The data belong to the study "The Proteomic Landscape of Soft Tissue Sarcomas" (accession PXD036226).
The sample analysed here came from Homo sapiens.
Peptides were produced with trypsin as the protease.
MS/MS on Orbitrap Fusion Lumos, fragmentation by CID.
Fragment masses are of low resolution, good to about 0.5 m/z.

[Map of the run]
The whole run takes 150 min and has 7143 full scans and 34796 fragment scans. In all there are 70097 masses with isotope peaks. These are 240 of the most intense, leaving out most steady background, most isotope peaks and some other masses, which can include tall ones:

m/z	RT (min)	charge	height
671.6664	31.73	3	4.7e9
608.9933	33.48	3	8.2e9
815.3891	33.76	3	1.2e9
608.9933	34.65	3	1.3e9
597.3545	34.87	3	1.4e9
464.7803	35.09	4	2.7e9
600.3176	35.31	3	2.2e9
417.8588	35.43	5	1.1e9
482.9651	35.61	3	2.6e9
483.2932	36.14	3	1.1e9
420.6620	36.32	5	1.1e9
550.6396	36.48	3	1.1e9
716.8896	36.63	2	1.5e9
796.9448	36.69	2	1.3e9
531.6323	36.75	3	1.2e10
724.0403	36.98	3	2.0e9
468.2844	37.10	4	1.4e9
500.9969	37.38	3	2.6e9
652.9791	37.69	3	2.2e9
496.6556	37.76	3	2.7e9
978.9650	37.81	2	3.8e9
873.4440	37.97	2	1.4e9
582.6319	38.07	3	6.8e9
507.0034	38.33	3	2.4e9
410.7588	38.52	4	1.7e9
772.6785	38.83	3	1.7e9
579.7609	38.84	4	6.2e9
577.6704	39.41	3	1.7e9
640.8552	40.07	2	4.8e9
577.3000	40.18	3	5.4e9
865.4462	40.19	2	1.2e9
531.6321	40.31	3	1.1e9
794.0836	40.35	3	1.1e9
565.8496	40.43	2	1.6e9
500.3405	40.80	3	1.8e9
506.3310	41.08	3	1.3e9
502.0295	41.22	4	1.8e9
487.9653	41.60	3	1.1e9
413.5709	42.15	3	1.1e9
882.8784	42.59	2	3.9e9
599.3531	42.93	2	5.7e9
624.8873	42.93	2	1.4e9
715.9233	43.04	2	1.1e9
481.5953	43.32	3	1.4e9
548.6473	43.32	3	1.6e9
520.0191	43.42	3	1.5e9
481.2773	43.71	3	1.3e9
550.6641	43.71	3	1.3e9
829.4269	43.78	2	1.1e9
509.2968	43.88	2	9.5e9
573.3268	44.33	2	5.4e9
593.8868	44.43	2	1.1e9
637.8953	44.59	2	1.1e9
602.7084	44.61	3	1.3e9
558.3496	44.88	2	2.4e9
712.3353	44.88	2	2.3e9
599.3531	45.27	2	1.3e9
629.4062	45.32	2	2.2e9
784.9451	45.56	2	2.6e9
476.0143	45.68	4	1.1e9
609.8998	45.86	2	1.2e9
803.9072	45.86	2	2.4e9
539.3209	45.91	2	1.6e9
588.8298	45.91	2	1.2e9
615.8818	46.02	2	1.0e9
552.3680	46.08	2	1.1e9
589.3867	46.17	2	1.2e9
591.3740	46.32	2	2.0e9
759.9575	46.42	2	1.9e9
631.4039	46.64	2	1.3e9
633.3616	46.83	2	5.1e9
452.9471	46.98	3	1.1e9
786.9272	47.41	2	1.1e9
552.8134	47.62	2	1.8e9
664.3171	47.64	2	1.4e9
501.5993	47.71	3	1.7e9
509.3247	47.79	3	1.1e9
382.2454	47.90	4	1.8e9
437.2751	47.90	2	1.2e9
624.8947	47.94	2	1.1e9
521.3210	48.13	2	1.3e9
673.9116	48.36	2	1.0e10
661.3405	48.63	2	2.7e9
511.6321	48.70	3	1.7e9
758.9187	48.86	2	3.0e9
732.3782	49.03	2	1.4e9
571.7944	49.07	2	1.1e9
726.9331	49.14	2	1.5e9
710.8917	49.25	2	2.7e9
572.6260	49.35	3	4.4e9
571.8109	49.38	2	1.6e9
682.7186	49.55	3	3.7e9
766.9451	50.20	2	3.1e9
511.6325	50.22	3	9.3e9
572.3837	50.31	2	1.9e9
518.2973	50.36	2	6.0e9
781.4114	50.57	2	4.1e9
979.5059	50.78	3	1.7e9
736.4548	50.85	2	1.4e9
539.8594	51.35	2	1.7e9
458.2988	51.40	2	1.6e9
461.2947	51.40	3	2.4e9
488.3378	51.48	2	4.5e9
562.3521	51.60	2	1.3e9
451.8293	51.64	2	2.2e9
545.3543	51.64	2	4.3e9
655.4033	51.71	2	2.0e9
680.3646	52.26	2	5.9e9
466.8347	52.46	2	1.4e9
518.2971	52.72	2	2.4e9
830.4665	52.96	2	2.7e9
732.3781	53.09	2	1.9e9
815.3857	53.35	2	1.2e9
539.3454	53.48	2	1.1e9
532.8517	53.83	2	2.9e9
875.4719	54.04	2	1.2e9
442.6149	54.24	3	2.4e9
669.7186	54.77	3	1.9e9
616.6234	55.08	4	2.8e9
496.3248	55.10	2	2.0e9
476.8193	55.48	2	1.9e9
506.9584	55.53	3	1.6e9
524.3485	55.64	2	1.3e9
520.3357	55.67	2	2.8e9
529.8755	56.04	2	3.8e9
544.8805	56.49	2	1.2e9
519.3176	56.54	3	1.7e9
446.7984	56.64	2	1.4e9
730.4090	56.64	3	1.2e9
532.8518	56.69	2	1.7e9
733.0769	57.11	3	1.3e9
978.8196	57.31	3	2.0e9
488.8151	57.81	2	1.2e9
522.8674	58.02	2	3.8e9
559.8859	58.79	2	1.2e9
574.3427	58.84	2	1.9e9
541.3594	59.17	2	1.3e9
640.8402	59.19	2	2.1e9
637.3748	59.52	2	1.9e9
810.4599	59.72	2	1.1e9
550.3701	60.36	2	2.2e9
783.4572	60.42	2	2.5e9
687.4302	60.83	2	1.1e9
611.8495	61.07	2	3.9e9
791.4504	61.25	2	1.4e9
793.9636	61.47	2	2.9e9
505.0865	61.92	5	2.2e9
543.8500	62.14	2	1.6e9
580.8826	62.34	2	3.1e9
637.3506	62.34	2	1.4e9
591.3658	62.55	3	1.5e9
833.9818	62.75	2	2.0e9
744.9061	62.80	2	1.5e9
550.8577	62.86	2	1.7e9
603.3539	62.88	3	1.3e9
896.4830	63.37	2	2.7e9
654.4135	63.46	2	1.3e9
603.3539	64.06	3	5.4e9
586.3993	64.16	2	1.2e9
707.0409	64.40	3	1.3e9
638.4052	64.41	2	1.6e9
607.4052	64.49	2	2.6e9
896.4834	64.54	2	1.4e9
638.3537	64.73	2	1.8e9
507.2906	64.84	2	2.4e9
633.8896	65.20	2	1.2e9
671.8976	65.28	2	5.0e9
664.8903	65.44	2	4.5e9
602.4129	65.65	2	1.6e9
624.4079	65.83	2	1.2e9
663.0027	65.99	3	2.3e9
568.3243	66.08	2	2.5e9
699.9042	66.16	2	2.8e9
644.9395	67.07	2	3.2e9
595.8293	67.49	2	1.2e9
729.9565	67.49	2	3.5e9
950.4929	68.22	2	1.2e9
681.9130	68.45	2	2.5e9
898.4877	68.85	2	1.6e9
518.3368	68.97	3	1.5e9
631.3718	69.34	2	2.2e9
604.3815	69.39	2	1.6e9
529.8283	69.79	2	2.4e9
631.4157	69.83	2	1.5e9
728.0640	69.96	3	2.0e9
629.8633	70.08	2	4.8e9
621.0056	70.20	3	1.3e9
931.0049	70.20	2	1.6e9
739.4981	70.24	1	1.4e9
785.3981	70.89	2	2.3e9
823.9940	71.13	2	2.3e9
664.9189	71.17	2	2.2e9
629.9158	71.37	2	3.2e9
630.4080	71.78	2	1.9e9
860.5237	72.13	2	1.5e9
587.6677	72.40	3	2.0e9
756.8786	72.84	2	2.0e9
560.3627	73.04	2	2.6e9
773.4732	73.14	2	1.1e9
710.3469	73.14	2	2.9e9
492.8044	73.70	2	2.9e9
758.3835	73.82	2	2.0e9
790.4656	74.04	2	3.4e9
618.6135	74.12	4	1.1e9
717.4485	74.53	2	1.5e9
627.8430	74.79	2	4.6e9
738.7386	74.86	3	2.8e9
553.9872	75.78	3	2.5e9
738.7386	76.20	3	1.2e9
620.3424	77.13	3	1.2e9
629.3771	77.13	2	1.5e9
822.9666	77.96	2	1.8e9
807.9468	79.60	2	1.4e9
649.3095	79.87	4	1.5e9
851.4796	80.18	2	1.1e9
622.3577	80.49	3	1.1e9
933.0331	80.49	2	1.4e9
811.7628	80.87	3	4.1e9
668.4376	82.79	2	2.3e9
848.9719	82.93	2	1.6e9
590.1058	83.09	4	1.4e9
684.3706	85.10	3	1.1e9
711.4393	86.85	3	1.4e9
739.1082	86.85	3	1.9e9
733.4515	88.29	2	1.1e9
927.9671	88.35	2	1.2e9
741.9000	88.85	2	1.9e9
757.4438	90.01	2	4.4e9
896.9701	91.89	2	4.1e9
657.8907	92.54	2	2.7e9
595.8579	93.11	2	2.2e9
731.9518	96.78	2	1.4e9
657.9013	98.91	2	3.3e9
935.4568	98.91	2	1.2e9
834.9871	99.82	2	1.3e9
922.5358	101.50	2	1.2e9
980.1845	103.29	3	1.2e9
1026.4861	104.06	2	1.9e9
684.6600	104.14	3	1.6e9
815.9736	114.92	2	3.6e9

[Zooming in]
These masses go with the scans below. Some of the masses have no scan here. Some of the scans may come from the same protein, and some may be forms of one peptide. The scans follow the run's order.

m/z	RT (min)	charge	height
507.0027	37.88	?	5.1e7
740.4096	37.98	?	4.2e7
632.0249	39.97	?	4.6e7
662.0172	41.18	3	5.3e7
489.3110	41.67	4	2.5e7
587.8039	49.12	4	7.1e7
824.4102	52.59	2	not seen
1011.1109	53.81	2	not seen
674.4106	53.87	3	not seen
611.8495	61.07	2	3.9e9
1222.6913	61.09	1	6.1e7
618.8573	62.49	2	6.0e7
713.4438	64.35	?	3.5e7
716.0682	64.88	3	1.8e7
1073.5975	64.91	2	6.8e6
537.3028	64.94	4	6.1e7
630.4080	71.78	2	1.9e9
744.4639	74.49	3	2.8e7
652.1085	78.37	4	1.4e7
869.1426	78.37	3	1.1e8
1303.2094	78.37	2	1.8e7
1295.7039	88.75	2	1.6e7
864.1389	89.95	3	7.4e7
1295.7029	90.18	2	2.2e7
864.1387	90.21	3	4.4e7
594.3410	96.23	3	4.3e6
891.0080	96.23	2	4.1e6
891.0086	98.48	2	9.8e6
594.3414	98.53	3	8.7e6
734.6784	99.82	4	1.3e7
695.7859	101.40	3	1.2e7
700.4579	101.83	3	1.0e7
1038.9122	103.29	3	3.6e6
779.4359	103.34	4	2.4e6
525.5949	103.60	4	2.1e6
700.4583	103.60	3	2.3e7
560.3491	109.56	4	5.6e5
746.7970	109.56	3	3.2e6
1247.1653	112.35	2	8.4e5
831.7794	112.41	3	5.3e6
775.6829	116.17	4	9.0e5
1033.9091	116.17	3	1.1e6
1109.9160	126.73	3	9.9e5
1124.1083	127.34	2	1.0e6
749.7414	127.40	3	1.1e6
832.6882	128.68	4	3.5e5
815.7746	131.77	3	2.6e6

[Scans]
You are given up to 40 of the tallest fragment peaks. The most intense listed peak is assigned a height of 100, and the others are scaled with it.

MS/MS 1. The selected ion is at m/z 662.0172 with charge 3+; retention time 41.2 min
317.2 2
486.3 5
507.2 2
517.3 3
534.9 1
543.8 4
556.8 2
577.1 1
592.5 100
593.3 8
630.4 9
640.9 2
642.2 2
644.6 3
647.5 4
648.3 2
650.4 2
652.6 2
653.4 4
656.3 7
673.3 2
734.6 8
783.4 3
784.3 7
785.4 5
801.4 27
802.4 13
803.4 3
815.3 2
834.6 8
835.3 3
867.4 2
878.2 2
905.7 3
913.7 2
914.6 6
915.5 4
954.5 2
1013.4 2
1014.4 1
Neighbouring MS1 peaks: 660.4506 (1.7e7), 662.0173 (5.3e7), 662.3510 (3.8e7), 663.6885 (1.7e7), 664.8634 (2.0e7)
Fragment assignments: 517.3 = y(5)+, 673.3 = y(7)+, 801.4 = y(8)+, 1013.4 = y(10)+, 834.6 = y(15)++, 317.2 = b(1)+, 815.3 = b(5)+, 486.3 = b(6)++, 592.5 = b(8)++, 734.6 = b(11)++, 905.7 = b(15)++, 784.3 = y(8)-NH3+, 802.4 = y(8)+ M+1, 1014.4 = y(10)+ M+1
Match: (tmt)-SPSWQRPN(deam)QGVPSTGR
Chance of being right: 0.98

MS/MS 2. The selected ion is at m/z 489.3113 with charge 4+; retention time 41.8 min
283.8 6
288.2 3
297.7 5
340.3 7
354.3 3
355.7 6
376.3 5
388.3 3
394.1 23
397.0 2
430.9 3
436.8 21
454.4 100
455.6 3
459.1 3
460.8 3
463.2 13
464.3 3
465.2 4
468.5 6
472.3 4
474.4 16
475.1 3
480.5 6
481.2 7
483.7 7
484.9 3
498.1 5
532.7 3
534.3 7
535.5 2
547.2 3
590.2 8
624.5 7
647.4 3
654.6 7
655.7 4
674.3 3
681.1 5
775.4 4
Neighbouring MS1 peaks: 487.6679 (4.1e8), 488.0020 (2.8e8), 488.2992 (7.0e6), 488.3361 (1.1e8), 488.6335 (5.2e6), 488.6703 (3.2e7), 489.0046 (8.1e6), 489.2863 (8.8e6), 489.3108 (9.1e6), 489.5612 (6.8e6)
Fragment assignments: 376.3 = y(1)+, 463.2 = y(2)+, 534.3 = y(3)+, 647.4 = y(4)+, 775.4 = y(5)+, 454.4 = y(8)+++, 481.2 = b(2)+, 590.2 = b(6)++, 394.1 = b(6)+++, 474.4 = b(8)+++, 436.8 = y(6)-H2O++ or b(7)+++, 464.3 = y(2)+ M+1, 535.5 = y(3)+ M+1
Match: (tmt)-NHIIK(tmt)DQLASK(tmt)
Chance of being right: 0.99

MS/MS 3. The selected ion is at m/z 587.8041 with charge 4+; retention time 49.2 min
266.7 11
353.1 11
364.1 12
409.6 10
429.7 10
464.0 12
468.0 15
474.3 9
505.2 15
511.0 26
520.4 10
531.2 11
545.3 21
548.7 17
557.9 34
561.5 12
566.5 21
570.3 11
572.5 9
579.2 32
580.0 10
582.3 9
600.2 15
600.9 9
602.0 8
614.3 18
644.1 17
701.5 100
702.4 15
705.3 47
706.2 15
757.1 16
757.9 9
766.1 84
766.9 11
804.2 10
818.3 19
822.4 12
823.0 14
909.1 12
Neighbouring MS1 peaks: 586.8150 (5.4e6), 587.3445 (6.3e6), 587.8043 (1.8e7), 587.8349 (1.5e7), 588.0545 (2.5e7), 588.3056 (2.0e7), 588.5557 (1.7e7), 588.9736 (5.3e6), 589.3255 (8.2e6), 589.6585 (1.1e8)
Fragment assignments: 266.7 = y(2)++, 520.4 = y(7)++, 600.2 = y(8)++, 644.1 = y(9)++, 429.7 = y(9)+++, 701.5 = y(10)++, 766.1 = y(11)++, 822.4 = y(12)++, 545.3 = b(3)+, 705.3 = b(4)+, 818.3 = b(5)+, 909.1 = b(14)++, 706.2 = b(4)+ M+1
Match: (tmt)-N(deam)SLC(cam)IEN(deam)SC(cam)IAAHDK(tmt)R
Chance of being right: 0.95

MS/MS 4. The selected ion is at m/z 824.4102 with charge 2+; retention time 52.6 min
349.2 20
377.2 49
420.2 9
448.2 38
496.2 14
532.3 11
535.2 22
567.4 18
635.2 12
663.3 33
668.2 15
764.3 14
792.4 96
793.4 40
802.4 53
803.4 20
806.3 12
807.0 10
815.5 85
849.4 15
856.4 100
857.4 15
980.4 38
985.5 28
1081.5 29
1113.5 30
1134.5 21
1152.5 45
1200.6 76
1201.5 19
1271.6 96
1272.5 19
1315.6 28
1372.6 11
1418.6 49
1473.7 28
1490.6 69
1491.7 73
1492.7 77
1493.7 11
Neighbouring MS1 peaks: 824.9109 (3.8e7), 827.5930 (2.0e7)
Fragment assignments: 496.2 = y(4)+, 567.4 = y(5)+, 668.2 = y(6)+, 856.4 = y(8)+, 985.5 = y(9)+, 1113.5 = y(10)+, 1200.6 = y(11)+, 1271.6 = y(12)+, 377.2 = b(1)+, 448.2 = b(2)+, 535.2 = b(3)+, 663.3 = b(4)+, 792.4 = b(5)+, 849.4 = b(6)+, 980.4 = b(7)+, 1081.5 = b(8)+, 1152.5 = b(9)+, 1315.6 = b(10)+, 1372.6 = b(11)+, 1473.7 = b(12)+, 1134.5 = b(9)-H2O+, 349.2 = a(1)+, 420.2 = a(2)+, 764.3 = a(5)+, 815.5 = prec-H2O++, 793.4 = b(5)+ M+1, 857.4 = y(8)+ M+1, 1201.5 = y(11)+ M+1, 1272.5 = y(12)+ M+1
Match: (tmt)-FASQQ(deam)GMTAYGTR
Chance of being right: 0.99

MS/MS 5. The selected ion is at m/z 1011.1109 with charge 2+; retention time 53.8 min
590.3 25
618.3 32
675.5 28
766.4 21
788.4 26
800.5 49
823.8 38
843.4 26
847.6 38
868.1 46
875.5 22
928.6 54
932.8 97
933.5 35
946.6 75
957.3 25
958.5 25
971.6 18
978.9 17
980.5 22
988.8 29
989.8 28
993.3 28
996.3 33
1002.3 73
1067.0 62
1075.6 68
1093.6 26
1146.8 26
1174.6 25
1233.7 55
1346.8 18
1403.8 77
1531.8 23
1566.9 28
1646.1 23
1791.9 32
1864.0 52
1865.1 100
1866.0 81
Fragment assignments: 847.6 = y(3)+, 1146.8 = y(6)+, 1233.7 = y(7)+, 1346.8 = y(8)+, 1403.8 = y(9)+, 1566.9 = y(10)+, 868.1 = y(12)++, 618.3 = b(4)+, 675.5 = b(5)+, 788.4 = b(6)+, 875.5 = b(7)+, 1075.6 = b(9)+, 1174.6 = b(10)+, 1531.8 = b(11)+, 766.4 = b(11)++, 1646.1 = b(12)+, 928.6 = y(4)-H2O+, 590.3 = a(4)+, 946.6 = b(8)+ or y(4)+, 1002.3 = prec-H2O++
Match: (tmt)-GPAYGLSAEVK(tmt)NK(tmt)
Chance of being right: 0.99

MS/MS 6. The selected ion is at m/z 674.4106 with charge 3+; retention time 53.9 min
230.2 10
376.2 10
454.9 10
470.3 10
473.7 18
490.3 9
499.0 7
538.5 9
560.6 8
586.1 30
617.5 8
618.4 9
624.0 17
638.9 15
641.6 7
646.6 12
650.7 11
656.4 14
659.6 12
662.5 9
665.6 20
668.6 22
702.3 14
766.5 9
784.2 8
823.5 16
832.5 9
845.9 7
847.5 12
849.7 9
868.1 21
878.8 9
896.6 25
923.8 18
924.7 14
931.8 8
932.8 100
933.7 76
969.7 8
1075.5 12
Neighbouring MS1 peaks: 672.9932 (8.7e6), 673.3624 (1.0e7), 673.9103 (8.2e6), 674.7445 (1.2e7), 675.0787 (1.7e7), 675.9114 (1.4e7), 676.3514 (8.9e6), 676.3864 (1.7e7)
Same neutral mass as scan 5, at another charge and at about the same time. Recurring here: that scan's b(4)+, b(9)+, b(11)++, y(3)+ and y(12)++.
Fragment assignments: 376.2 = y(1)+, 490.3 = y(2)+, 847.5 = y(3)+, 617.5 = y(7)++, 702.3 = y(9)++, 784.2 = y(10)++, 868.1 = y(12)++, 618.4 = b(4)+, 1075.5 = b(9)+, 766.5 = b(11)++, 823.5 = b(12)++, 473.7 = b(8)++ or y(4)++, 538.5 = b(9)++ or y(5)++, 668.6 = prec-H2O+++
Match: (tmt)-GPAYGLSAEVK(tmt)NK(tmt)
Chance of being right: 0.99

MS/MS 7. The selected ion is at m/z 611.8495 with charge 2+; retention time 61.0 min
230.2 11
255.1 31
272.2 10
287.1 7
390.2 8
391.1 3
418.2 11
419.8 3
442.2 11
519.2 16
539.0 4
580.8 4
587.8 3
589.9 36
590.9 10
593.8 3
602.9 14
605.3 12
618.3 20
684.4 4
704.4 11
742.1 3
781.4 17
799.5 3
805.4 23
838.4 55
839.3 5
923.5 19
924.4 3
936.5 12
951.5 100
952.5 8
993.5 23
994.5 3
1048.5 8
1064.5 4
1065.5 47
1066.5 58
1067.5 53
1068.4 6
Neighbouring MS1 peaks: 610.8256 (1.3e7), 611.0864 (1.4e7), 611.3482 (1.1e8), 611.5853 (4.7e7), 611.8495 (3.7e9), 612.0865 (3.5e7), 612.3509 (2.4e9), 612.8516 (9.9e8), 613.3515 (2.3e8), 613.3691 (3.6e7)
Fragment assignments: 272.2 = y(2)+, 442.2 = y(4)+, 605.3 = y(5)+, 704.4 = y(6)+, 805.4 = y(7)+, 936.5 = y(8)+, 287.1 = b(1)+, 418.2 = b(2)+, 519.2 = b(3)+, 618.3 = b(4)+, 781.4 = b(5)+, 838.4 = b(6)+, 951.5 = b(7)+, 1048.5 = b(8)+, 255.1 = y(2)-NH3+, 390.2 = a(2)+, 923.5 = a(7)+, 602.9 = prec-H2O++, 839.3 = b(6)+ M+1, 952.5 = b(7)+ M+1
Match: (tmt)-GMTVYGLPR
Chance of being right: 0.99

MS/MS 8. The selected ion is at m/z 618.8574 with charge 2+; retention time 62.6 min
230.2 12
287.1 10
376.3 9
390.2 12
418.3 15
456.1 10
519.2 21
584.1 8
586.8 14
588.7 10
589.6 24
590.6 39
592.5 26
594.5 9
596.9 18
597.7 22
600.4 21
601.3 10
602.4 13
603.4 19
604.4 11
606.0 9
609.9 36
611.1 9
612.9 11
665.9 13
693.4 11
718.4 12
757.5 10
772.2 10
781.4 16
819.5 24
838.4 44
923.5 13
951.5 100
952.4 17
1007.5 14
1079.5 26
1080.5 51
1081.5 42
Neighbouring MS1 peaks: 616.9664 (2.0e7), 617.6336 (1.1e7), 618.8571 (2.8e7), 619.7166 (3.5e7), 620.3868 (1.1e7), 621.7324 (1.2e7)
Compared with scan 7, this peptide measures about 14.02 Da heavier. The peaks in common include scan 7's b(1)+, b(2)+, b(3)+, b(5)+, b(6)+ and b(7)+. Moved by the same mass: that scan's y(4)+ to 456.1, y(6)+ to 718.4, y(7)+ to 819.5.
Fragment assignments: 456.1 = y(4)+, 718.4 = y(6)+, 819.5 = y(7)+, 287.1 = b(1)+, 418.3 = b(2)+, 519.2 = b(3)+, 781.4 = b(5)+, 838.4 = b(6)+, 951.5 = b(7)+, 390.2 = a(2)+, 923.5 = a(7)+, 609.9 = prec-H2O++, 952.4 = b(7)+ M+1
Match: (tmt)-GMTVYGLPR(me)
Chance of being right: 0.90

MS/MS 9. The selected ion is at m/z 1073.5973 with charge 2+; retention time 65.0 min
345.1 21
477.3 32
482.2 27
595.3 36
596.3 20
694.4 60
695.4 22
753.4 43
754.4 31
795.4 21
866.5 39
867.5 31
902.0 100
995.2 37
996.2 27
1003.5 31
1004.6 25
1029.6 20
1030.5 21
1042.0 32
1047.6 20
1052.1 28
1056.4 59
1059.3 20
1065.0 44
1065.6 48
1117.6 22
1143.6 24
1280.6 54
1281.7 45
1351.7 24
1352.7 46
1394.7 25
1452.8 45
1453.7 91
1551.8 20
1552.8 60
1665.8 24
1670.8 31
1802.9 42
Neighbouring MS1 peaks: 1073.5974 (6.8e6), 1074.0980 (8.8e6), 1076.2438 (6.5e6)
Fragment assignments: 477.3 = y(2)+, 753.4 = y(4)+, 1003.5 = y(6)+, 1117.6 = y(7)+, 1280.6 = y(8)+, 1351.7 = y(9)+, 1452.8 = y(10)+, 1551.8 = y(11)+, 902.0 = y(13)++, 345.1 = b(1)+, 482.2 = b(2)+, 595.3 = b(3)+, 694.4 = b(4)+, 795.4 = b(5)+, 1029.6 = b(7)+, 1143.6 = b(8)+, 866.5 = y(5)+ or b(6)+, 1065.0 = prec-H2O++, 695.4 = b(4)+ M+1, 1004.6 = y(6)+ M+1, 1281.7 = y(8)+ M+1
Match: (tmt)-DHLVTAYNHLFETK(tmt)
Chance of being right: 0.99

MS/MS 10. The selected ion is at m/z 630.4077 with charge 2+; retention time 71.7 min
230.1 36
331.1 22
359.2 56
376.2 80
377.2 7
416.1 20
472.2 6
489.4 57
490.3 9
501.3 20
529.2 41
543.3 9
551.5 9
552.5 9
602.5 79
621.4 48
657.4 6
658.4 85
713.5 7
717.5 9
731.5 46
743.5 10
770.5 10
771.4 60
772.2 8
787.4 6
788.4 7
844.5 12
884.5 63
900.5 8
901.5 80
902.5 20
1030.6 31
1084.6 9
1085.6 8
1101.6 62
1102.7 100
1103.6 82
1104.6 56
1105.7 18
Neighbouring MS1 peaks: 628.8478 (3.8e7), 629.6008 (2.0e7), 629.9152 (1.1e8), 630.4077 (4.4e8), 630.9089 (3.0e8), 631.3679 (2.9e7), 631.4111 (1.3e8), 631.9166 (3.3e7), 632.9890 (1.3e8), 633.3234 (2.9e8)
Fragment assignments: 376.2 = y(1)+, 489.4 = y(2)+, 602.5 = y(3)+, 731.5 = y(4)+, 844.5 = y(5)+, 901.5 = y(6)+, 359.2 = b(1)+, 416.1 = b(2)+, 529.2 = b(3)+, 658.4 = b(4)+, 771.4 = b(5)+, 884.5 = b(6)+, 472.2 = y(2)-NH3+, 713.5 = y(4)-H2O+, 331.1 = a(1)+, 501.3 = a(3)+, 743.5 = a(5)+, 621.4 = prec-H2O++, 377.2 = y(1)+ M+1, 490.3 = y(2)+ M+1, 772.2 = b(5)+ M+1, 902.5 = y(6)+ M+1
Match: (tmt)-EGLELLK(tmt)
Chance of being right: 0.90

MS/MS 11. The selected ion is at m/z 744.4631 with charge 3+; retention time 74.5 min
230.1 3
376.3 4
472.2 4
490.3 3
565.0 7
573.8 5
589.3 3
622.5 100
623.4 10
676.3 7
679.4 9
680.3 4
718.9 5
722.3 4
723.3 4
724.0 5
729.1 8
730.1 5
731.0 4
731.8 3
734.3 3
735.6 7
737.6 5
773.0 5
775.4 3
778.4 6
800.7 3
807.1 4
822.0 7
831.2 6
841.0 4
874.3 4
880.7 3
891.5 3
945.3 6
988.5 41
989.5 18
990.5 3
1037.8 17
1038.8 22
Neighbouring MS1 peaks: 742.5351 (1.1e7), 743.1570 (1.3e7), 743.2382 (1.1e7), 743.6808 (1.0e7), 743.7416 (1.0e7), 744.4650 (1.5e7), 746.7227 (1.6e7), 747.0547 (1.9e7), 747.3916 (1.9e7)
Fragment assignments: 376.3 = y(1)+, 490.3 = y(2)+, 589.3 = y(3)+, 676.3 = y(4)+, 775.4 = y(5)+, 988.5 = y(7)+, 831.2 = y(11)++, 880.7 = y(12)++, 945.3 = y(13)++, 565.0 = b(6)++, 622.5 = b(7)++, 679.4 = b(8)++, 729.1 = b(9)++, 989.5 = y(7)+ M+1
Match: (tmt)-LEVSLK(tmt)N(deam)NVVSVNK(tmt)
Chance of being right: 0.65
Close rivals: (tmt)-LEVSLK(tmt)NN(deam)VVSVNK(tmt), probability 0.30
Same sequence; the site is what is uncertain.

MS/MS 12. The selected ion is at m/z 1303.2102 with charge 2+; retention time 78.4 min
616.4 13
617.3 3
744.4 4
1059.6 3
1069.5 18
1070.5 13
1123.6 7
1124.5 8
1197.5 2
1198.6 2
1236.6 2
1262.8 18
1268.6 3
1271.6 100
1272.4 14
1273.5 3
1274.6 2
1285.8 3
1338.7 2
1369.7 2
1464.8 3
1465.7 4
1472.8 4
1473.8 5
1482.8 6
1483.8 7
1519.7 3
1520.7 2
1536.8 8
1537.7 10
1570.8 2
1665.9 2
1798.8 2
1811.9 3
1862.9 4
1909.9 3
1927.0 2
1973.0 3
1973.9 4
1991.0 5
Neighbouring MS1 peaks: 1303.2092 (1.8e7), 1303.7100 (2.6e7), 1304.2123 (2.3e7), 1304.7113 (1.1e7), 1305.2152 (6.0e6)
Fragment assignments: 1123.6 = y(8)+, 1236.6 = y(9)+, 1536.8 = y(12)+, 616.4 = b(4)+, 744.4 = b(5)+, 1069.5 = b(8)+, 1197.5 = b(9)+, 1268.6 = b(10)+, 1369.7 = b(11)+, 1482.8 = b(12)+, 1519.7 = y(12)-NH3+, 1973.0 = y(16)-NH3+, 1464.8 = b(12)-H2O+, 1465.7 = b(12)-NH3+, 1665.9 = b(14)-NH3+, 617.3 = b(4)+ M+1, 1070.5 = b(8)+ M+1, 1520.7 = y(12)-NH3+ M+1, 1973.9 = y(16)-NH3+ M+1
Match: (tmt)-LGTDQPLDQATISLQM(ox)GTNK(tmt)
Chance of being right: 0.90

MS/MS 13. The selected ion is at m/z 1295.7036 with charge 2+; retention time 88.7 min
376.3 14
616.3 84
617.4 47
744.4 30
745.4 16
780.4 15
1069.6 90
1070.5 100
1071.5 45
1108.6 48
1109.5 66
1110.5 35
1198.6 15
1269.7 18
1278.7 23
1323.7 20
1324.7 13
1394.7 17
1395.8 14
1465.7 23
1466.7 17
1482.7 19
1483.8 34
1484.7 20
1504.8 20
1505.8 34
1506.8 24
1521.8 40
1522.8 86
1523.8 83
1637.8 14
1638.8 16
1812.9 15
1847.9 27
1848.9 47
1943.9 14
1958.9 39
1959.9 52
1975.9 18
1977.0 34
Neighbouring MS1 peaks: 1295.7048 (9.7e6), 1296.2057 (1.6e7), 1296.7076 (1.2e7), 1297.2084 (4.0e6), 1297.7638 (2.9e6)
Relative to scan 12, the neutral mass is about 15.01 Da lighter. Recurring here: that scan's b(4)+, b(5)+, b(8)+ and b(12)+. Shifted by that mass: that scan's y(8)+ to 1108.6, y(12)+ to 1521.8.
Fragment assignments: 376.3 = y(1)+, 780.4 = y(5)+, 1108.6 = y(8)+, 1521.8 = y(12)+, 616.3 = b(4)+, 744.4 = b(5)+, 1069.6 = b(8)+, 1482.7 = b(12)+, 1504.8 = y(12)-NH3+, 1465.7 = b(12)-NH3+, 745.4 = b(5)+ M+1, 1466.7 = b(12)-NH3+ M+1
Match: (tmt)-LGTDQPLDQATISLQMGTN(deam)K(tmt)
Chance of being right: 0.70
Close rivals: (tmt)-LGTDQPLDQ(deam)ATISLQMGTNK(tmt), probability 0.15
Same sequence; the site is what is uncertain.

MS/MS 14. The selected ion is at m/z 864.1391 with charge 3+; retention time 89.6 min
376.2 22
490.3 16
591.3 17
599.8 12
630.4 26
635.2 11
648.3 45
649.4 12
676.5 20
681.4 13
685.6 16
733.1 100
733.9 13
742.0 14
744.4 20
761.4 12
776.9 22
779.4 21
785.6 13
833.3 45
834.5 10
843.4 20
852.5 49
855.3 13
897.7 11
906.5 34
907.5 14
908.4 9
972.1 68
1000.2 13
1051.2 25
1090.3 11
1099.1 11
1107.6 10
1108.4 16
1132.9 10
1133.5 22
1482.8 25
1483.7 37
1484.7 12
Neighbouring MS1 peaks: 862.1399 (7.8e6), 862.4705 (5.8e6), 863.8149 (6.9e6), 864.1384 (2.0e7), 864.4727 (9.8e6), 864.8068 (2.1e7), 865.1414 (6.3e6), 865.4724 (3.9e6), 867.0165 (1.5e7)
Fragment assignments: 376.2 = y(1)+, 490.3 = y(2)+, 591.3 = y(3)+, 648.3 = y(4)+, 779.4 = y(5)+, 907.5 = y(6)+, 1107.6 = y(8)+, 744.4 = b(5)+, 599.8 = b(9)++, 635.2 = b(10)++, 1483.7 = b(12)+, 906.5 = b(15)++, 972.1 = b(16)++, 1051.2 = b(18)++, 1108.4 = b(19)++, 630.4 = y(4)-H2O+, 776.9 = b(13)-H2O++, 833.3 = b(14)-H2O++, 897.7 = b(15)-H2O++, 1099.1 = b(19)-H2O++, 761.4 = y(12)++ or y(5)-H2O+, 649.4 = y(4)+ M+1, 908.4 = y(6)+ M+1, 1484.7 = b(12)+ M+1
Match: (tmt)-LGTDQPLDQ(deam)ATISLQMGTNK(tmt)
Chance of being right: 0.60
Close rivals: (tmt)-LGTDQPLDQATISLQ(deam)MGTNK(tmt), probability 0.20
Same sequence; the site is what is uncertain.

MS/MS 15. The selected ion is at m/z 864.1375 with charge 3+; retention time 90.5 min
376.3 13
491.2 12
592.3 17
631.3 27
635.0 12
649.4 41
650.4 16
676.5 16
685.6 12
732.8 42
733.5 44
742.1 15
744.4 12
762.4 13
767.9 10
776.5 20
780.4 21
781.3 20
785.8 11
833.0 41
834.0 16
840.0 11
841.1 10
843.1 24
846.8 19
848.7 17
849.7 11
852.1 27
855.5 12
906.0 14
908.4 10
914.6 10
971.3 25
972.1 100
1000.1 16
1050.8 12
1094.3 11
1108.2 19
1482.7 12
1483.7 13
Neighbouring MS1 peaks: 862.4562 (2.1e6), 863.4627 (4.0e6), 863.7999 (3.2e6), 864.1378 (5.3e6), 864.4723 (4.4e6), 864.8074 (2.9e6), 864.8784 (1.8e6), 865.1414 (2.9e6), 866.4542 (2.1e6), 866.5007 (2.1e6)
Fragment assignments: 376.3 = y(1)+, 491.2 = y(2)+, 592.3 = y(3)+, 649.4 = y(4)+, 780.4 = y(5)+, 908.4 = y(6)+, 744.4 = b(5)+, 635.0 = b(10)++, 685.6 = b(11)++, 1482.7 = b(12)+, 742.1 = b(12)++, 785.8 = b(13)++, 906.0 = b(15)++, 1000.1 = b(17)++, 1050.8 = b(18)++, 1108.2 = b(19)++, 631.3 = y(4)-H2O+, 762.4 = y(5)-H2O+, 676.5 = b(11)-H2O++, 732.8 = b(12)-H2O++, 776.5 = b(13)-H2O++, 833.0 = b(14)-H2O++, 650.4 = y(4)+ M+1, 1483.7 = b(12)+ M+1
Match: (tmt)-LGTDQPLDQATISLQMGTN(deam)K(tmt)
Chance of being right: 0.90

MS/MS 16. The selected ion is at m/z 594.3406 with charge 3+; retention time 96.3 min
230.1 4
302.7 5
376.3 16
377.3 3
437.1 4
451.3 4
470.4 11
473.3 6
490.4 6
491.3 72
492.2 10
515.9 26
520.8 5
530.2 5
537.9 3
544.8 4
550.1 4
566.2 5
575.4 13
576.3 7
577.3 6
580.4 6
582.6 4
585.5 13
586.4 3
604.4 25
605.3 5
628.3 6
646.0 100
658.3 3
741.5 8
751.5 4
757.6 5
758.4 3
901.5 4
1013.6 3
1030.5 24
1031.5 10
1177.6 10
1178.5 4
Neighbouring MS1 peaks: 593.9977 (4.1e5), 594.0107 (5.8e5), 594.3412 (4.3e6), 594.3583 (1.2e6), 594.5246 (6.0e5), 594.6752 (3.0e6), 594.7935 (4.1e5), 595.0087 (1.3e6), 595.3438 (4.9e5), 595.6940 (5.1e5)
Fragment assignments: 376.3 = y(1)+, 491.3 = y(2)+, 604.4 = y(3)+, 302.7 = y(3)++, 751.5 = y(4)+, 520.8 = y(6)++, 628.3 = b(4)+, 741.5 = b(5)+, 901.5 = b(6)+, 451.3 = b(6)++, 1030.5 = b(7)+, 515.9 = b(7)++, 1177.6 = b(8)+, 646.0 = b(9)++, 473.3 = y(2)-H2O+, 580.4 = b(8)-H2O++, 377.3 = y(1)+ M+1, 492.2 = y(2)+ M+1, 605.3 = y(3)+ M+1, 1031.5 = b(7)+ M+1, 1178.5 = b(8)+ M+1
Match: (tmt)-DGIILC(cam)EFIN(deam)K(tmt)
Chance of being right: 0.99

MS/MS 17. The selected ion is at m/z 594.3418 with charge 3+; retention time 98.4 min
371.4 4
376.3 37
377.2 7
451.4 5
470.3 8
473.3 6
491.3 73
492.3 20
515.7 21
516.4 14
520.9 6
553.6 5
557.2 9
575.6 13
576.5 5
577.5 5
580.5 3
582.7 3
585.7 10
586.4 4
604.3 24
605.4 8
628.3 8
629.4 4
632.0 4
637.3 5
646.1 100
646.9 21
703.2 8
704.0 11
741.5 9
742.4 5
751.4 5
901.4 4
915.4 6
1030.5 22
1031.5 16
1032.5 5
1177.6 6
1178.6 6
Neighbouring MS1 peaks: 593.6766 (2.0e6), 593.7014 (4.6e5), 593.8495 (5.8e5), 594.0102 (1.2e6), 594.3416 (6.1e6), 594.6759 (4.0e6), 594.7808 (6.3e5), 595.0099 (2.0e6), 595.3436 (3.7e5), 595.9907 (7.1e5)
Same precursor as scan 16, but 2 min later. The peaks in common include that scan's b(7)++, b(8)+, b(9)++, y(1)+, y(2)+, y(3)+, y(4)+ and y(6)++.
Fragment assignments: 376.3 = y(1)+, 491.3 = y(2)+, 604.3 = y(3)+, 751.4 = y(4)+, 520.9 = y(6)++, 577.5 = y(7)++, 628.3 = b(4)+, 741.5 = b(5)+, 371.4 = b(5)++, 901.4 = b(6)+, 451.4 = b(6)++, 1030.5 = b(7)+, 515.7 = b(7)++, 1177.6 = b(8)+, 646.1 = b(9)++, 703.2 = b(10)++, 473.3 = y(2)-H2O+, 586.4 = y(3)-H2O+, 580.5 = b(8)-H2O++, 377.2 = y(1)+ M+1, 492.3 = y(2)+ M+1, 605.4 = y(3)+ M+1, 629.4 = b(4)+ M+1, 742.4 = b(5)+ M+1, 1031.5 = b(7)+ M+1
Match: (tmt)-DGIILC(cam)EFIN(deam)K(tmt)
Chance of being right: 0.99

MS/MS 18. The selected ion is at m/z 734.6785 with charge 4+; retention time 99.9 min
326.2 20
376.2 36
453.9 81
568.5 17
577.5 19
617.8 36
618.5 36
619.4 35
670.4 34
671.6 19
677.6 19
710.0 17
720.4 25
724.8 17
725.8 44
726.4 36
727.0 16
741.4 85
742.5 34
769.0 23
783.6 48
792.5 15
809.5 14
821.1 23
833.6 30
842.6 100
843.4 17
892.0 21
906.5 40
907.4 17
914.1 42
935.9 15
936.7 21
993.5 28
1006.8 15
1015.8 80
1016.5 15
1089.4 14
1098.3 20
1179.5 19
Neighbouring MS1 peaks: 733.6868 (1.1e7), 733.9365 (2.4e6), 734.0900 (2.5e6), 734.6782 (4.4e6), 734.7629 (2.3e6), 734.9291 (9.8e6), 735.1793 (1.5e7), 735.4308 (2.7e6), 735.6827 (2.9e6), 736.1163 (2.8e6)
Fragment assignments: 809.5 = y(7)+, 906.5 = y(8)+, 453.9 = y(8)++, 1179.5 = y(11)+, 769.0 = y(12)++, 842.6 = y(13)++, 892.0 = y(14)++, 935.9 = y(15)++, 993.5 = y(16)++, 1098.3 = y(18)++, 670.4 = b(4)+, 741.4 = b(5)+, 577.5 = b(9)++, 936.7 = b(13)++, 1015.8 = b(15)++, 833.6 = y(13)-H2O++, 1006.8 = b(15)-H2O++, 671.6 = b(4)+ M+1, 742.5 = b(5)+ M+1, 907.4 = y(8)+ M+1
Match: (tmt)-LTLLAPLN(deam)SVFK(tmt)DGTPPIDAHTR
Chance of being right: 0.90

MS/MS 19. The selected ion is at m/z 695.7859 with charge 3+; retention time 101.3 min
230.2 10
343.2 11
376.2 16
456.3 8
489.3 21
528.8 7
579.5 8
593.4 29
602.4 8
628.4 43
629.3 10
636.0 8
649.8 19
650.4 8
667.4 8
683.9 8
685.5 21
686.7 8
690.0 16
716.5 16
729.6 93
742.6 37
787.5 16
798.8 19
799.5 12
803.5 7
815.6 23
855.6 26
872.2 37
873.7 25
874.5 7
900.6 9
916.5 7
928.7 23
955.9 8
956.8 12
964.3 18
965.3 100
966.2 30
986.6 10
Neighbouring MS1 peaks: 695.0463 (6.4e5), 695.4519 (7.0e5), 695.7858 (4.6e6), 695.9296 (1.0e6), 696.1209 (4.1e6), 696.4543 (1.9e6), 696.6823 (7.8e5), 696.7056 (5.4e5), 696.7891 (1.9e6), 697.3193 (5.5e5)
Fragment assignments: 376.2 = y(1)+, 489.3 = y(2)+, 602.4 = y(3)+, 716.5 = y(4)+, 787.5 = y(5)+, 900.6 = y(6)+, 729.6 = y(9)++, 815.6 = y(11)++, 872.2 = y(12)++, 343.2 = b(1)+, 456.3 = b(2)+, 628.4 = b(4)+, 528.8 = b(6)++, 593.4 = b(7)++, 649.8 = b(8)++, 685.5 = b(9)++, 742.6 = b(10)++, 798.8 = b(11)++, 855.6 = b(12)++, 690.0 = prec-H2O+++, 629.3 = b(4)+ M+1
Match: (tmt)-LLGDAK(tmt)ELANILK(tmt)
Chance of being right: 0.99

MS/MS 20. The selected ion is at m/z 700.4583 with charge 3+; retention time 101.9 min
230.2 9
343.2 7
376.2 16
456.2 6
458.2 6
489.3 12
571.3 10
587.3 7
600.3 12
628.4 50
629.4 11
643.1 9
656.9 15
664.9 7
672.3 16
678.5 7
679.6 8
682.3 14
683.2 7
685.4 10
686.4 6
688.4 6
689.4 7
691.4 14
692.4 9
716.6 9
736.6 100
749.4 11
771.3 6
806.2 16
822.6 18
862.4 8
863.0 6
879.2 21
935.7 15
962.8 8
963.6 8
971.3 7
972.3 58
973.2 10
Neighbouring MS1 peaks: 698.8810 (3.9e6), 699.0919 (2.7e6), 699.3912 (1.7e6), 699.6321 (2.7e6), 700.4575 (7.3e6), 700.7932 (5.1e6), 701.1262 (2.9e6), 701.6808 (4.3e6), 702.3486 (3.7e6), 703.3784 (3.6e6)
Relative to scan 19, this peptide measures about 14.02 Da heavier. Shared peaks include scan 19's b(1)+, b(2)+, b(4)+, y(1)+, y(2)+ and y(4)+. Moved by the same mass, divided by the ion's charge: scan 19's b(8)++ to 656.9, b(10)++ to 749.4, b(11)++ to 806.2, y(9)++ to 736.6, y(11)++ to 822.6.
Fragment assignments: 376.2 = y(1)+, 489.3 = y(2)+, 716.6 = y(4)+, 736.6 = y(9)++, 822.6 = y(11)++, 879.2 = y(12)++, 343.2 = b(1)+, 456.2 = b(2)+, 628.4 = b(4)+, 656.9 = b(8)++, 749.4 = b(10)++, 806.2 = b(11)++, 600.3 = b(7)++ or a(4)+, 629.4 = b(4)+ M+1
Match: (tmt)-LLGDAK(tmt)E(me)LANILK(tmt)
Chance of being right: 0.85

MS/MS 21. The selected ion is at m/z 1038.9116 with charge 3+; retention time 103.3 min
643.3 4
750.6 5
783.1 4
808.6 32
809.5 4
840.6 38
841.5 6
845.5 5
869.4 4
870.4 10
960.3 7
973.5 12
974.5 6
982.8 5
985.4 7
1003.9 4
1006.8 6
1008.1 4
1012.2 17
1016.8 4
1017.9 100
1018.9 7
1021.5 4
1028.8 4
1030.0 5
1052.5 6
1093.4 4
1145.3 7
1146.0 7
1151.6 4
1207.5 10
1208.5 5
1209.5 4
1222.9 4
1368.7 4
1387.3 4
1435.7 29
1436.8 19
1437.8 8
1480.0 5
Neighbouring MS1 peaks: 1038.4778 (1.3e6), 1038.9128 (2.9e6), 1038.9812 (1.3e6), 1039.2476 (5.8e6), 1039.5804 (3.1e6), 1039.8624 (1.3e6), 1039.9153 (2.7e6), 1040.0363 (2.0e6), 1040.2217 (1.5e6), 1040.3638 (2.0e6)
Fragment assignments: 1435.7 = y(10)+, 1207.5 = b(9)+, 783.1 = b(10)++, 840.6 = b(11)++, 1021.5 = y(6)-H2O+, 973.5 = b(14)-NH3++ or b(14)-H2O++, 1208.5 = b(9)+ M+1, 1436.8 = y(10)+ M+1
Match: (tmt)-IGNNFM(ox)DGLK(tmt)DGIILC(cam)EFINK(tmt)
Chance of being right: 0.90

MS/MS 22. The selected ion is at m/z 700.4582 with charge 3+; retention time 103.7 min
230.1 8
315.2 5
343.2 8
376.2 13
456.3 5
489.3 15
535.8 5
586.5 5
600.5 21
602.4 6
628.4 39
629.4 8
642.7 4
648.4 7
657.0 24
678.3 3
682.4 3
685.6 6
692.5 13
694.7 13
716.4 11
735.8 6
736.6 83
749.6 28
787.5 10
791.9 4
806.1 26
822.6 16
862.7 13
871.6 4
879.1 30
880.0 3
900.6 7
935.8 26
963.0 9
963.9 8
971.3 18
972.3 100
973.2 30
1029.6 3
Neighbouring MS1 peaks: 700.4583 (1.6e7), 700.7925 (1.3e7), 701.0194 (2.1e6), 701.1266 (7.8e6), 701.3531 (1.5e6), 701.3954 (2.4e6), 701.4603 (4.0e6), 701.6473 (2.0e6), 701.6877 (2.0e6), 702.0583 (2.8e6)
Fragment assignments: none made
Match: no peptide assigned

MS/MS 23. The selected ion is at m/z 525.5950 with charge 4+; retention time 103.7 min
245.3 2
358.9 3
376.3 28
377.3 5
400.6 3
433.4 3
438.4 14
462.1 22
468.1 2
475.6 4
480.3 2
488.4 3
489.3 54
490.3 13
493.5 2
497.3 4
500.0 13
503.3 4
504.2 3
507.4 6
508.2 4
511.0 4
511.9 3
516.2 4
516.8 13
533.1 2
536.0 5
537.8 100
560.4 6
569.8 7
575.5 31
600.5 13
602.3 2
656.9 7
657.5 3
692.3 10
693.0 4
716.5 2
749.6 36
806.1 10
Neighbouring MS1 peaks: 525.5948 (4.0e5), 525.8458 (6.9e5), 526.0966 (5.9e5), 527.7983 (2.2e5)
The same neutral mass as scan 20, at another charge, but 2 min later. A modification may sit on another residue here, which would move the fragments between the two sites. Recurring here: that scan's b(8)++, b(10)++, b(11)++, y(1)+, y(2)+ and y(4)+.
Fragment assignments: 376.3 = y(1)+, 489.3 = y(2)+, 602.3 = y(3)+, 716.5 = y(4)+, 536.0 = b(6)++, 600.5 = b(7)++, 656.9 = b(8)++, 692.3 = b(9)++, 749.6 = b(10)++, 806.1 = b(11)++, 438.4 = b(2)-H2O+, 377.3 = y(1)+ M+1, 490.3 = y(2)+ M+1
Match: (tmt)-LLGD(me)AK(tmt)ELANILK(tmt)
Chance of being right: 0.65
Close rivals: (tmt)-LLGDAK(tmt)E(me)LANILK(tmt), probability 0.15
Same sequence; the site is what is uncertain.

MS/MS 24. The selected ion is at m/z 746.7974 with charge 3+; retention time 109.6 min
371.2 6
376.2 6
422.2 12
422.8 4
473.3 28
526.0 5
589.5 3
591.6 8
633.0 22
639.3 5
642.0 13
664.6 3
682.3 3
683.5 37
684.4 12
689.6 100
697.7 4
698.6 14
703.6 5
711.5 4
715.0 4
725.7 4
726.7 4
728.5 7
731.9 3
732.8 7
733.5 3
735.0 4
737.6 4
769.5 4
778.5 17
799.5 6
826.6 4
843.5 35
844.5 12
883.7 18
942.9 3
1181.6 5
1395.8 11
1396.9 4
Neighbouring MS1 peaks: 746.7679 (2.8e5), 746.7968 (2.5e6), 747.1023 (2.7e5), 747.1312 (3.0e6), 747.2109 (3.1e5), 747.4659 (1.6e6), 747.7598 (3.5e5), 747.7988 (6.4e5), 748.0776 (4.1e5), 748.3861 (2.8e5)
Fragment assignments: 376.2 = y(1)+, 473.3 = y(2)+, 683.5 = y(4)+, 843.5 = y(5)+, 422.2 = y(5)++, 799.5 = b(5)+, 1181.6 = b(9)+, 642.0 = b(10)++, 1395.8 = b(11)+, 698.6 = b(11)++, 778.5 = b(12)++, 883.7 = b(14)++, 711.5 = y(11)-H2O++, 526.0 = b(8)-H2O++, 633.0 = b(10)-H2O++, 689.6 = b(11)-H2O++, 769.5 = b(12)-H2O++, 684.4 = y(4)+ M+1, 844.5 = y(5)+ M+1, 1396.9 = b(11)+ M+1
Match: (tmt)-ILTLEPTALTIC(cam)PIPK(tmt)
Chance of being right: 0.90

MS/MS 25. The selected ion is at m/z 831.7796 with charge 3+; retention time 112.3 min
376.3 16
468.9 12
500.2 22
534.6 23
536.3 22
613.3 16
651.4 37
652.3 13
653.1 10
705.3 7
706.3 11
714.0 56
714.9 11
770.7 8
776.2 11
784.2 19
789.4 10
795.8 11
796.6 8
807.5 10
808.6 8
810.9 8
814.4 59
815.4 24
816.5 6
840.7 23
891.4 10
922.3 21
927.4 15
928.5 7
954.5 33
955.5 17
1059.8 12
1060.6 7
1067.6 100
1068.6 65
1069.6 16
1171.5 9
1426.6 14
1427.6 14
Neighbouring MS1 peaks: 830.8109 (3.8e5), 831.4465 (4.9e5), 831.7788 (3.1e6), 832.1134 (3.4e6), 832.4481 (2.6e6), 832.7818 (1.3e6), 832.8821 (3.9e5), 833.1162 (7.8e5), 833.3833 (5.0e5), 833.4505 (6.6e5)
Fragment assignments: 376.3 = y(1)+, 536.3 = y(2)+, 651.4 = y(3)+, 814.4 = y(4)+, 927.4 = y(5)+, 1171.5 = y(7)+, 1426.6 = y(10)+, 714.0 = y(10)++, 770.7 = y(11)++, 706.3 = b(4)+, 807.5 = b(5)+, 954.5 = b(6)+, 1067.6 = b(7)+, 784.2 = b(12)++, 840.7 = b(13)++, 922.3 = b(14)++, 1059.8 = b(16)++, 789.4 = b(5)-H2O+, 613.3 = y(8)-NH3++ or y(8)-H2O++, 652.3 = y(3)+ M+1, 815.4 = y(4)+ M+1, 928.5 = y(5)+ M+1, 955.5 = b(6)+ M+1, 1068.6 = b(7)+ M+1, 1427.6 = y(10)+ M+1
Match: (tmt)-ISYLTFLPSADEIYDC(cam)K(tmt)
Chance of being right: 0.99

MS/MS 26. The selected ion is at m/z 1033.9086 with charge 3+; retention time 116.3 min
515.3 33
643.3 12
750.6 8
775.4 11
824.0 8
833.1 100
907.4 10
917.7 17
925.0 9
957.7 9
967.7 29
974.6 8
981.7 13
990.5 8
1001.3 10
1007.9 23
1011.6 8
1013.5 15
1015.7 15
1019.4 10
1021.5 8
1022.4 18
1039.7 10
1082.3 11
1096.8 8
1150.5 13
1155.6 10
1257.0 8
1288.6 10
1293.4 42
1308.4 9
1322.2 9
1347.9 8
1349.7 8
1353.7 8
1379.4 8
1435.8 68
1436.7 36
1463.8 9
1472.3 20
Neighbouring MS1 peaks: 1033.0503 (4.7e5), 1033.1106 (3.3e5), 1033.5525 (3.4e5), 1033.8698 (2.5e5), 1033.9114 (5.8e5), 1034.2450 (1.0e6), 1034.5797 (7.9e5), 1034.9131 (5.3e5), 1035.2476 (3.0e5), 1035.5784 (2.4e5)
Fragment assignments: 750.6 = y(4)+, 1435.8 = y(10)+, 1011.6 = y(13)++, 1039.7 = y(14)++, 1293.4 = y(18)++, 1379.4 = y(20)++, 515.3 = b(3)+, 907.4 = b(6)+, 1022.4 = b(7)+, 833.1 = b(11)++, 974.6 = b(14)++, 1021.5 = y(6)-H2O+, 824.0 = b(11)-H2O++, 1353.7 = b(20)-H2O++, 1436.7 = y(10)+ M+1
Match: (tmt)-IGN(deam)NFMDGLK(tmt)DGIILC(cam)EFINK(tmt)
Chance of being right: 0.90
Close rivals: (tmt)-IGNN(deam)FMDGLK(tmt)DGIILC(cam)EFINK(tmt), probability 0.05
Same sequence; the site is what is uncertain.

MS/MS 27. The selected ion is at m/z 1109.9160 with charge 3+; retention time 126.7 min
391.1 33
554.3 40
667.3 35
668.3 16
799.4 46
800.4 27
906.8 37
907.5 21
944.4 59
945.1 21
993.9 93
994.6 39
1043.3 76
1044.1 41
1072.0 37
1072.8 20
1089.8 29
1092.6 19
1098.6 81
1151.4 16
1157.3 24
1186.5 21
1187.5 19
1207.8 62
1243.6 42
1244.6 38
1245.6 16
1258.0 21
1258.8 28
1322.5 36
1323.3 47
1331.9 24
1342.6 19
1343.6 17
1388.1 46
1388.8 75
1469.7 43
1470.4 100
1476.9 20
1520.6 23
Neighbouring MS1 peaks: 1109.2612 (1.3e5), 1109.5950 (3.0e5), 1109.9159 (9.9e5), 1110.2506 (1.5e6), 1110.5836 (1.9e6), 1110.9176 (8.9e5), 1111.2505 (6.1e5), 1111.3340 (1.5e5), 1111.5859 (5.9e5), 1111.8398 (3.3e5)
Fragment assignments: 391.1 = y(3)+, 554.3 = y(4)+, 667.3 = y(5)+, 1186.5 = y(10)+, 1243.6 = y(11)+, 1342.6 = y(12)+, 799.4 = b(6)+, 944.4 = b(16)++, 1043.3 = b(18)++, 1072.0 = b(19)++, 1388.1 = b(25)++, 1469.7 = b(26)++ or b(12)-NH3+, 800.4 = b(6)+ M+1, 1187.5 = y(10)+ M+1, 1244.6 = y(11)+ M+1, 1343.6 = y(12)+ M+1
Match: (tmt)-GC(cam)PAALPLSNLYETLGVVGSTTTQ(deam)LYTDR
Chance of being right: 0.60
Close rivals: (tmt)-GC(cam)PAALPLSN(deam)LYETLGVVGSTTTQLYTDR, probability 0.15
Same sequence; the site is what is uncertain.

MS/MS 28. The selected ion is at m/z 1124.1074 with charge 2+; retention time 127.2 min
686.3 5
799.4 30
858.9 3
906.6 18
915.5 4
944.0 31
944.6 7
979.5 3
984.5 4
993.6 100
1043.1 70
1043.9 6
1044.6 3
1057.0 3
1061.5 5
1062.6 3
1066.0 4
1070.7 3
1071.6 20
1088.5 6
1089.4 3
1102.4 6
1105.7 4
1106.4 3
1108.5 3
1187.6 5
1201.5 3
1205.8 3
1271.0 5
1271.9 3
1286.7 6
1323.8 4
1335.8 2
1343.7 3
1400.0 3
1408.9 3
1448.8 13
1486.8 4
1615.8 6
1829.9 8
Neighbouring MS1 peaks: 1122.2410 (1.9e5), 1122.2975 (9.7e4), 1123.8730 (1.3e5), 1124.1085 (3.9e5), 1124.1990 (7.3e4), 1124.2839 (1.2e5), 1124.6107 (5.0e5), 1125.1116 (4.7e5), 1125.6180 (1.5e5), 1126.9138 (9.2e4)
Fragment assignments: 1448.8 = y(14)+, 686.3 = b(5)+, 799.4 = b(6)+, 1323.8 = b(11)+, 1486.8 = b(12)+, 1829.9 = b(15)+, 906.6 = y(9)-H2O+
Match: (tmt)-GC(cam)PAALPLSNLYETLGVVGS
Chance of being right: 0.90

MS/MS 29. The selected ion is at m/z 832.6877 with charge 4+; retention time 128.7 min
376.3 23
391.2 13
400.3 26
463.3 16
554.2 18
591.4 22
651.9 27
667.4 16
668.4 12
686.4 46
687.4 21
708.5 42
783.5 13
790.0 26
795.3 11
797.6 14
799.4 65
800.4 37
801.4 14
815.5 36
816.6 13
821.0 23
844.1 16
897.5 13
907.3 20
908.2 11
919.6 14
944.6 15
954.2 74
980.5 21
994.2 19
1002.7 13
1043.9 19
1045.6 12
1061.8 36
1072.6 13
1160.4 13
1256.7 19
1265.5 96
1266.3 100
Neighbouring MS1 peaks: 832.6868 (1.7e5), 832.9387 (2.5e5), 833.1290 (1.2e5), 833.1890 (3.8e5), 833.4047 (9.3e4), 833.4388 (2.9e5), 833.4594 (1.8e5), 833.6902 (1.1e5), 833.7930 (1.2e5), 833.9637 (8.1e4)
Fragment assignments: 391.2 = y(3)+, 554.2 = y(4)+, 667.4 = y(5)+, 795.3 = y(6)+, 1002.7 = y(18)++, 1160.4 = y(21)++, 1265.5 = y(23)++, 686.4 = b(5)+, 799.4 = b(6)+, 400.3 = b(6)++, 944.6 = b(16)++, 994.2 = b(17)++, 1043.9 = b(18)++, 980.5 = y(8)-NH3+, 687.4 = b(5)+ M+1, 800.4 = b(6)+ M+1
Match: (tmt)-GC(cam)PAALPLSN(deam)LYETLGVVGSTTTQLYTDR
Chance of being right: 0.40

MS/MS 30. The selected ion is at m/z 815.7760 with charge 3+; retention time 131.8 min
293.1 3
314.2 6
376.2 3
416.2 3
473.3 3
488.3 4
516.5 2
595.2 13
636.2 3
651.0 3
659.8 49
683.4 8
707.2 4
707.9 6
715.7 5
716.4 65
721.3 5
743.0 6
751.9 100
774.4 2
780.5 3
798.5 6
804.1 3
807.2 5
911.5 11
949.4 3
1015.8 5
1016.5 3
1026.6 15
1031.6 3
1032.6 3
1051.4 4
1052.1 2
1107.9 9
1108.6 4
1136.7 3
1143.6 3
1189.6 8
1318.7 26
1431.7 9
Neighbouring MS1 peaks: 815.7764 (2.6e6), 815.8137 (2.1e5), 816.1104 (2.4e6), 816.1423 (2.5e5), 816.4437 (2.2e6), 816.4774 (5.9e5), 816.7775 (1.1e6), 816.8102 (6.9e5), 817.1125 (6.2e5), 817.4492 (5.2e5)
Fragment assignments: 416.2 = y(4)+, 659.8 = y(11)++, 707.9 = y(12)++, 1052.1 = y(18)++, 1031.6 = b(7)+, 1015.8 = b(15)++, 1107.9 = b(17)++
Match: (tmt)-LPVMTM(ox)IPDVDC(cam)LLWAIGR
Chance of being right: 0.50
Close rivals: (tmt)-LPVM(ox)TMIPDVDC(cam)LLWAIGR, probability 0.40
Same sequence; the site is what is uncertain.

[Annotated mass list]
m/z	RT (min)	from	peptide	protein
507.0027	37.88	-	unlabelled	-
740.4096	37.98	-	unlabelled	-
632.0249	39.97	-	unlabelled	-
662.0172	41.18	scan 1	(tmt)-SPSWQRPN(deam)QGVPSTGR	PDLIM5
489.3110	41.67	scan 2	(tmt)-NHIIK(tmt)DQLASK(tmt)	TGFBI
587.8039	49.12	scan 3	(tmt)-N(deam)SLC(cam)IEN(deam)SC(cam)IAAHDK(tmt)R	TGFBI
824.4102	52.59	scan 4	(tmt)-FASQQ(deam)GMTAYGTR	CNN1
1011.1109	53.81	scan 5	(tmt)-GPAYGLSAEVK(tmt)NK(tmt)	CNN1
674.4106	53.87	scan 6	(tmt)-GPAYGLSAEVK(tmt)NK(tmt)	CNN1
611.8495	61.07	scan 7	(tmt)-GMTVYGLPR	CNN1
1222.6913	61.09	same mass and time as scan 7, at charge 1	(tmt)-GMTVYGLPR	CNN1
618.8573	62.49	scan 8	(tmt)-GMTVYGLPR(me)	CNN1
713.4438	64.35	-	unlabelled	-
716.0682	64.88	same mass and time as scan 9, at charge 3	(tmt)-DHLVTAYNHLFETK(tmt)	FKBP3
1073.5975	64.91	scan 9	(tmt)-DHLVTAYNHLFETK(tmt)	FKBP3
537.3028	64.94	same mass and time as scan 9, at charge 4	(tmt)-DHLVTAYNHLFETK(tmt)	FKBP3
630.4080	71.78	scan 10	(tmt)-EGLELLK(tmt)	-
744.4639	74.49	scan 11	(tmt)-LEVSLK(tmt)N(deam)NVVSVNK(tmt) (site uncertain)	TGFBI
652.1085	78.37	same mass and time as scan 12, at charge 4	(tmt)-LGTDQPLDQATISLQM(ox)GTNK(tmt)	CNN1
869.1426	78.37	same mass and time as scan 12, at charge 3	(tmt)-LGTDQPLDQATISLQM(ox)GTNK(tmt)	CNN1
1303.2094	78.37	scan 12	(tmt)-LGTDQPLDQATISLQM(ox)GTNK(tmt)	CNN1
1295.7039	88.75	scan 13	(tmt)-LGTDQPLDQATISLQMGTN(deam)K(tmt) (site uncertain)	CNN1
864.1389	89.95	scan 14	(tmt)-LGTDQPLDQ(deam)ATISLQMGTNK(tmt) (site uncertain)	CNN1
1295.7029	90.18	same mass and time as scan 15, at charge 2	(tmt)-LGTDQPLDQATISLQMGTN(deam)K(tmt)	CNN1
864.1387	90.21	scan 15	(tmt)-LGTDQPLDQATISLQMGTN(deam)K(tmt)	CNN1
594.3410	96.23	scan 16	(tmt)-DGIILC(cam)EFIN(deam)K(tmt)	CNN1
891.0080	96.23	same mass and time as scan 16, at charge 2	(tmt)-DGIILC(cam)EFIN(deam)K(tmt)	CNN1
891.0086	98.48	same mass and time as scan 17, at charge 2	(tmt)-DGIILC(cam)EFIN(deam)K(tmt)	CNN1
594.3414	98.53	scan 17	(tmt)-DGIILC(cam)EFIN(deam)K(tmt)	CNN1
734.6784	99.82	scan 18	(tmt)-LTLLAPLN(deam)SVFK(tmt)DGTPPIDAHTR	TGFBI
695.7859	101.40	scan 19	(tmt)-LLGDAK(tmt)ELANILK(tmt)	TGFBI
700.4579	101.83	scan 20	(tmt)-LLGDAK(tmt)E(me)LANILK(tmt)	TGFBI
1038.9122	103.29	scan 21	(tmt)-IGNNFM(ox)DGLK(tmt)DGIILC(cam)EFINK(tmt)	CNN1
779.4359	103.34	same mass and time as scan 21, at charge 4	(tmt)-IGNNFM(ox)DGLK(tmt)DGIILC(cam)EFINK(tmt)	CNN1
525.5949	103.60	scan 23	(tmt)-LLGD(me)AK(tmt)ELANILK(tmt) (site uncertain)	TGFBI
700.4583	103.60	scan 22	unlabelled	-
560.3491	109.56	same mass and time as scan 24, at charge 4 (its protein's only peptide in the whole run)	(tmt)-ILTLEPTALTIC(cam)PIPK(tmt)	BTN3A3 (rests on one peptide)
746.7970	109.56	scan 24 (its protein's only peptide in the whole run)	(tmt)-ILTLEPTALTIC(cam)PIPK(tmt)	BTN3A3 (rests on one peptide)
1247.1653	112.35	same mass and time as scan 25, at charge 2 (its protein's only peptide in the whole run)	(tmt)-ISYLTFLPSADEIYDC(cam)K(tmt)	HLA-DQA2 (rests on one peptide)
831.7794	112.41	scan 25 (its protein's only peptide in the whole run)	(tmt)-ISYLTFLPSADEIYDC(cam)K(tmt)	HLA-DQA2 (rests on one peptide)
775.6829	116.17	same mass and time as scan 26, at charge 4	(tmt)-IGN(deam)NFMDGLK(tmt)DGIILC(cam)EFINK(tmt) (site uncertain)	CNN1
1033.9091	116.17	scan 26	(tmt)-IGN(deam)NFMDGLK(tmt)DGIILC(cam)EFINK(tmt) (site uncertain)	CNN1
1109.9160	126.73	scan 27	(tmt)-GC(cam)PAALPLSNLYETLGVVGSTTTQ(deam)LYTDR (uncertain)	TGFBI, if the peptide is right
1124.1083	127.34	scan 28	(tmt)-GC(cam)PAALPLSNLYETLGVVGS	TGFBI
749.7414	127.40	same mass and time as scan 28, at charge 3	(tmt)-GC(cam)PAALPLSNLYETLGVVGS	TGFBI
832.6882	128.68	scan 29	(tmt)-GC(cam)PAALPLSN(deam)LYETLGVVGSTTTQLYTDR (only a guess)	TGFBI, if the peptide is right
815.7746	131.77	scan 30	(tmt)-LPVMTM(ox)IPDVDC(cam)LLWAIGR (site uncertain)	GSR

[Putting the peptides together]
- Scans 2, 3, 11, 18, 19, 20, 23 and 28: 6 peptides of Transforming growth factor-beta-induced protein ig-h3 (TGFBI, Q15582). These scans cover residues 96-115, 410-432, 437-447, 470-485, 558-570 and 597-610 of its 683 residues. Scans 27 and 29 may belong here too.
- Scans 4, 5, 6, 7, 8, 12, 13, 14, 15, 16, 17, 21 and 26: 6 peptides of Calponin-1 (CNN1, P51911). These scans cover residues 9-21, 46-66, 173-185, 193-212 and 257-265 of its 297 residues.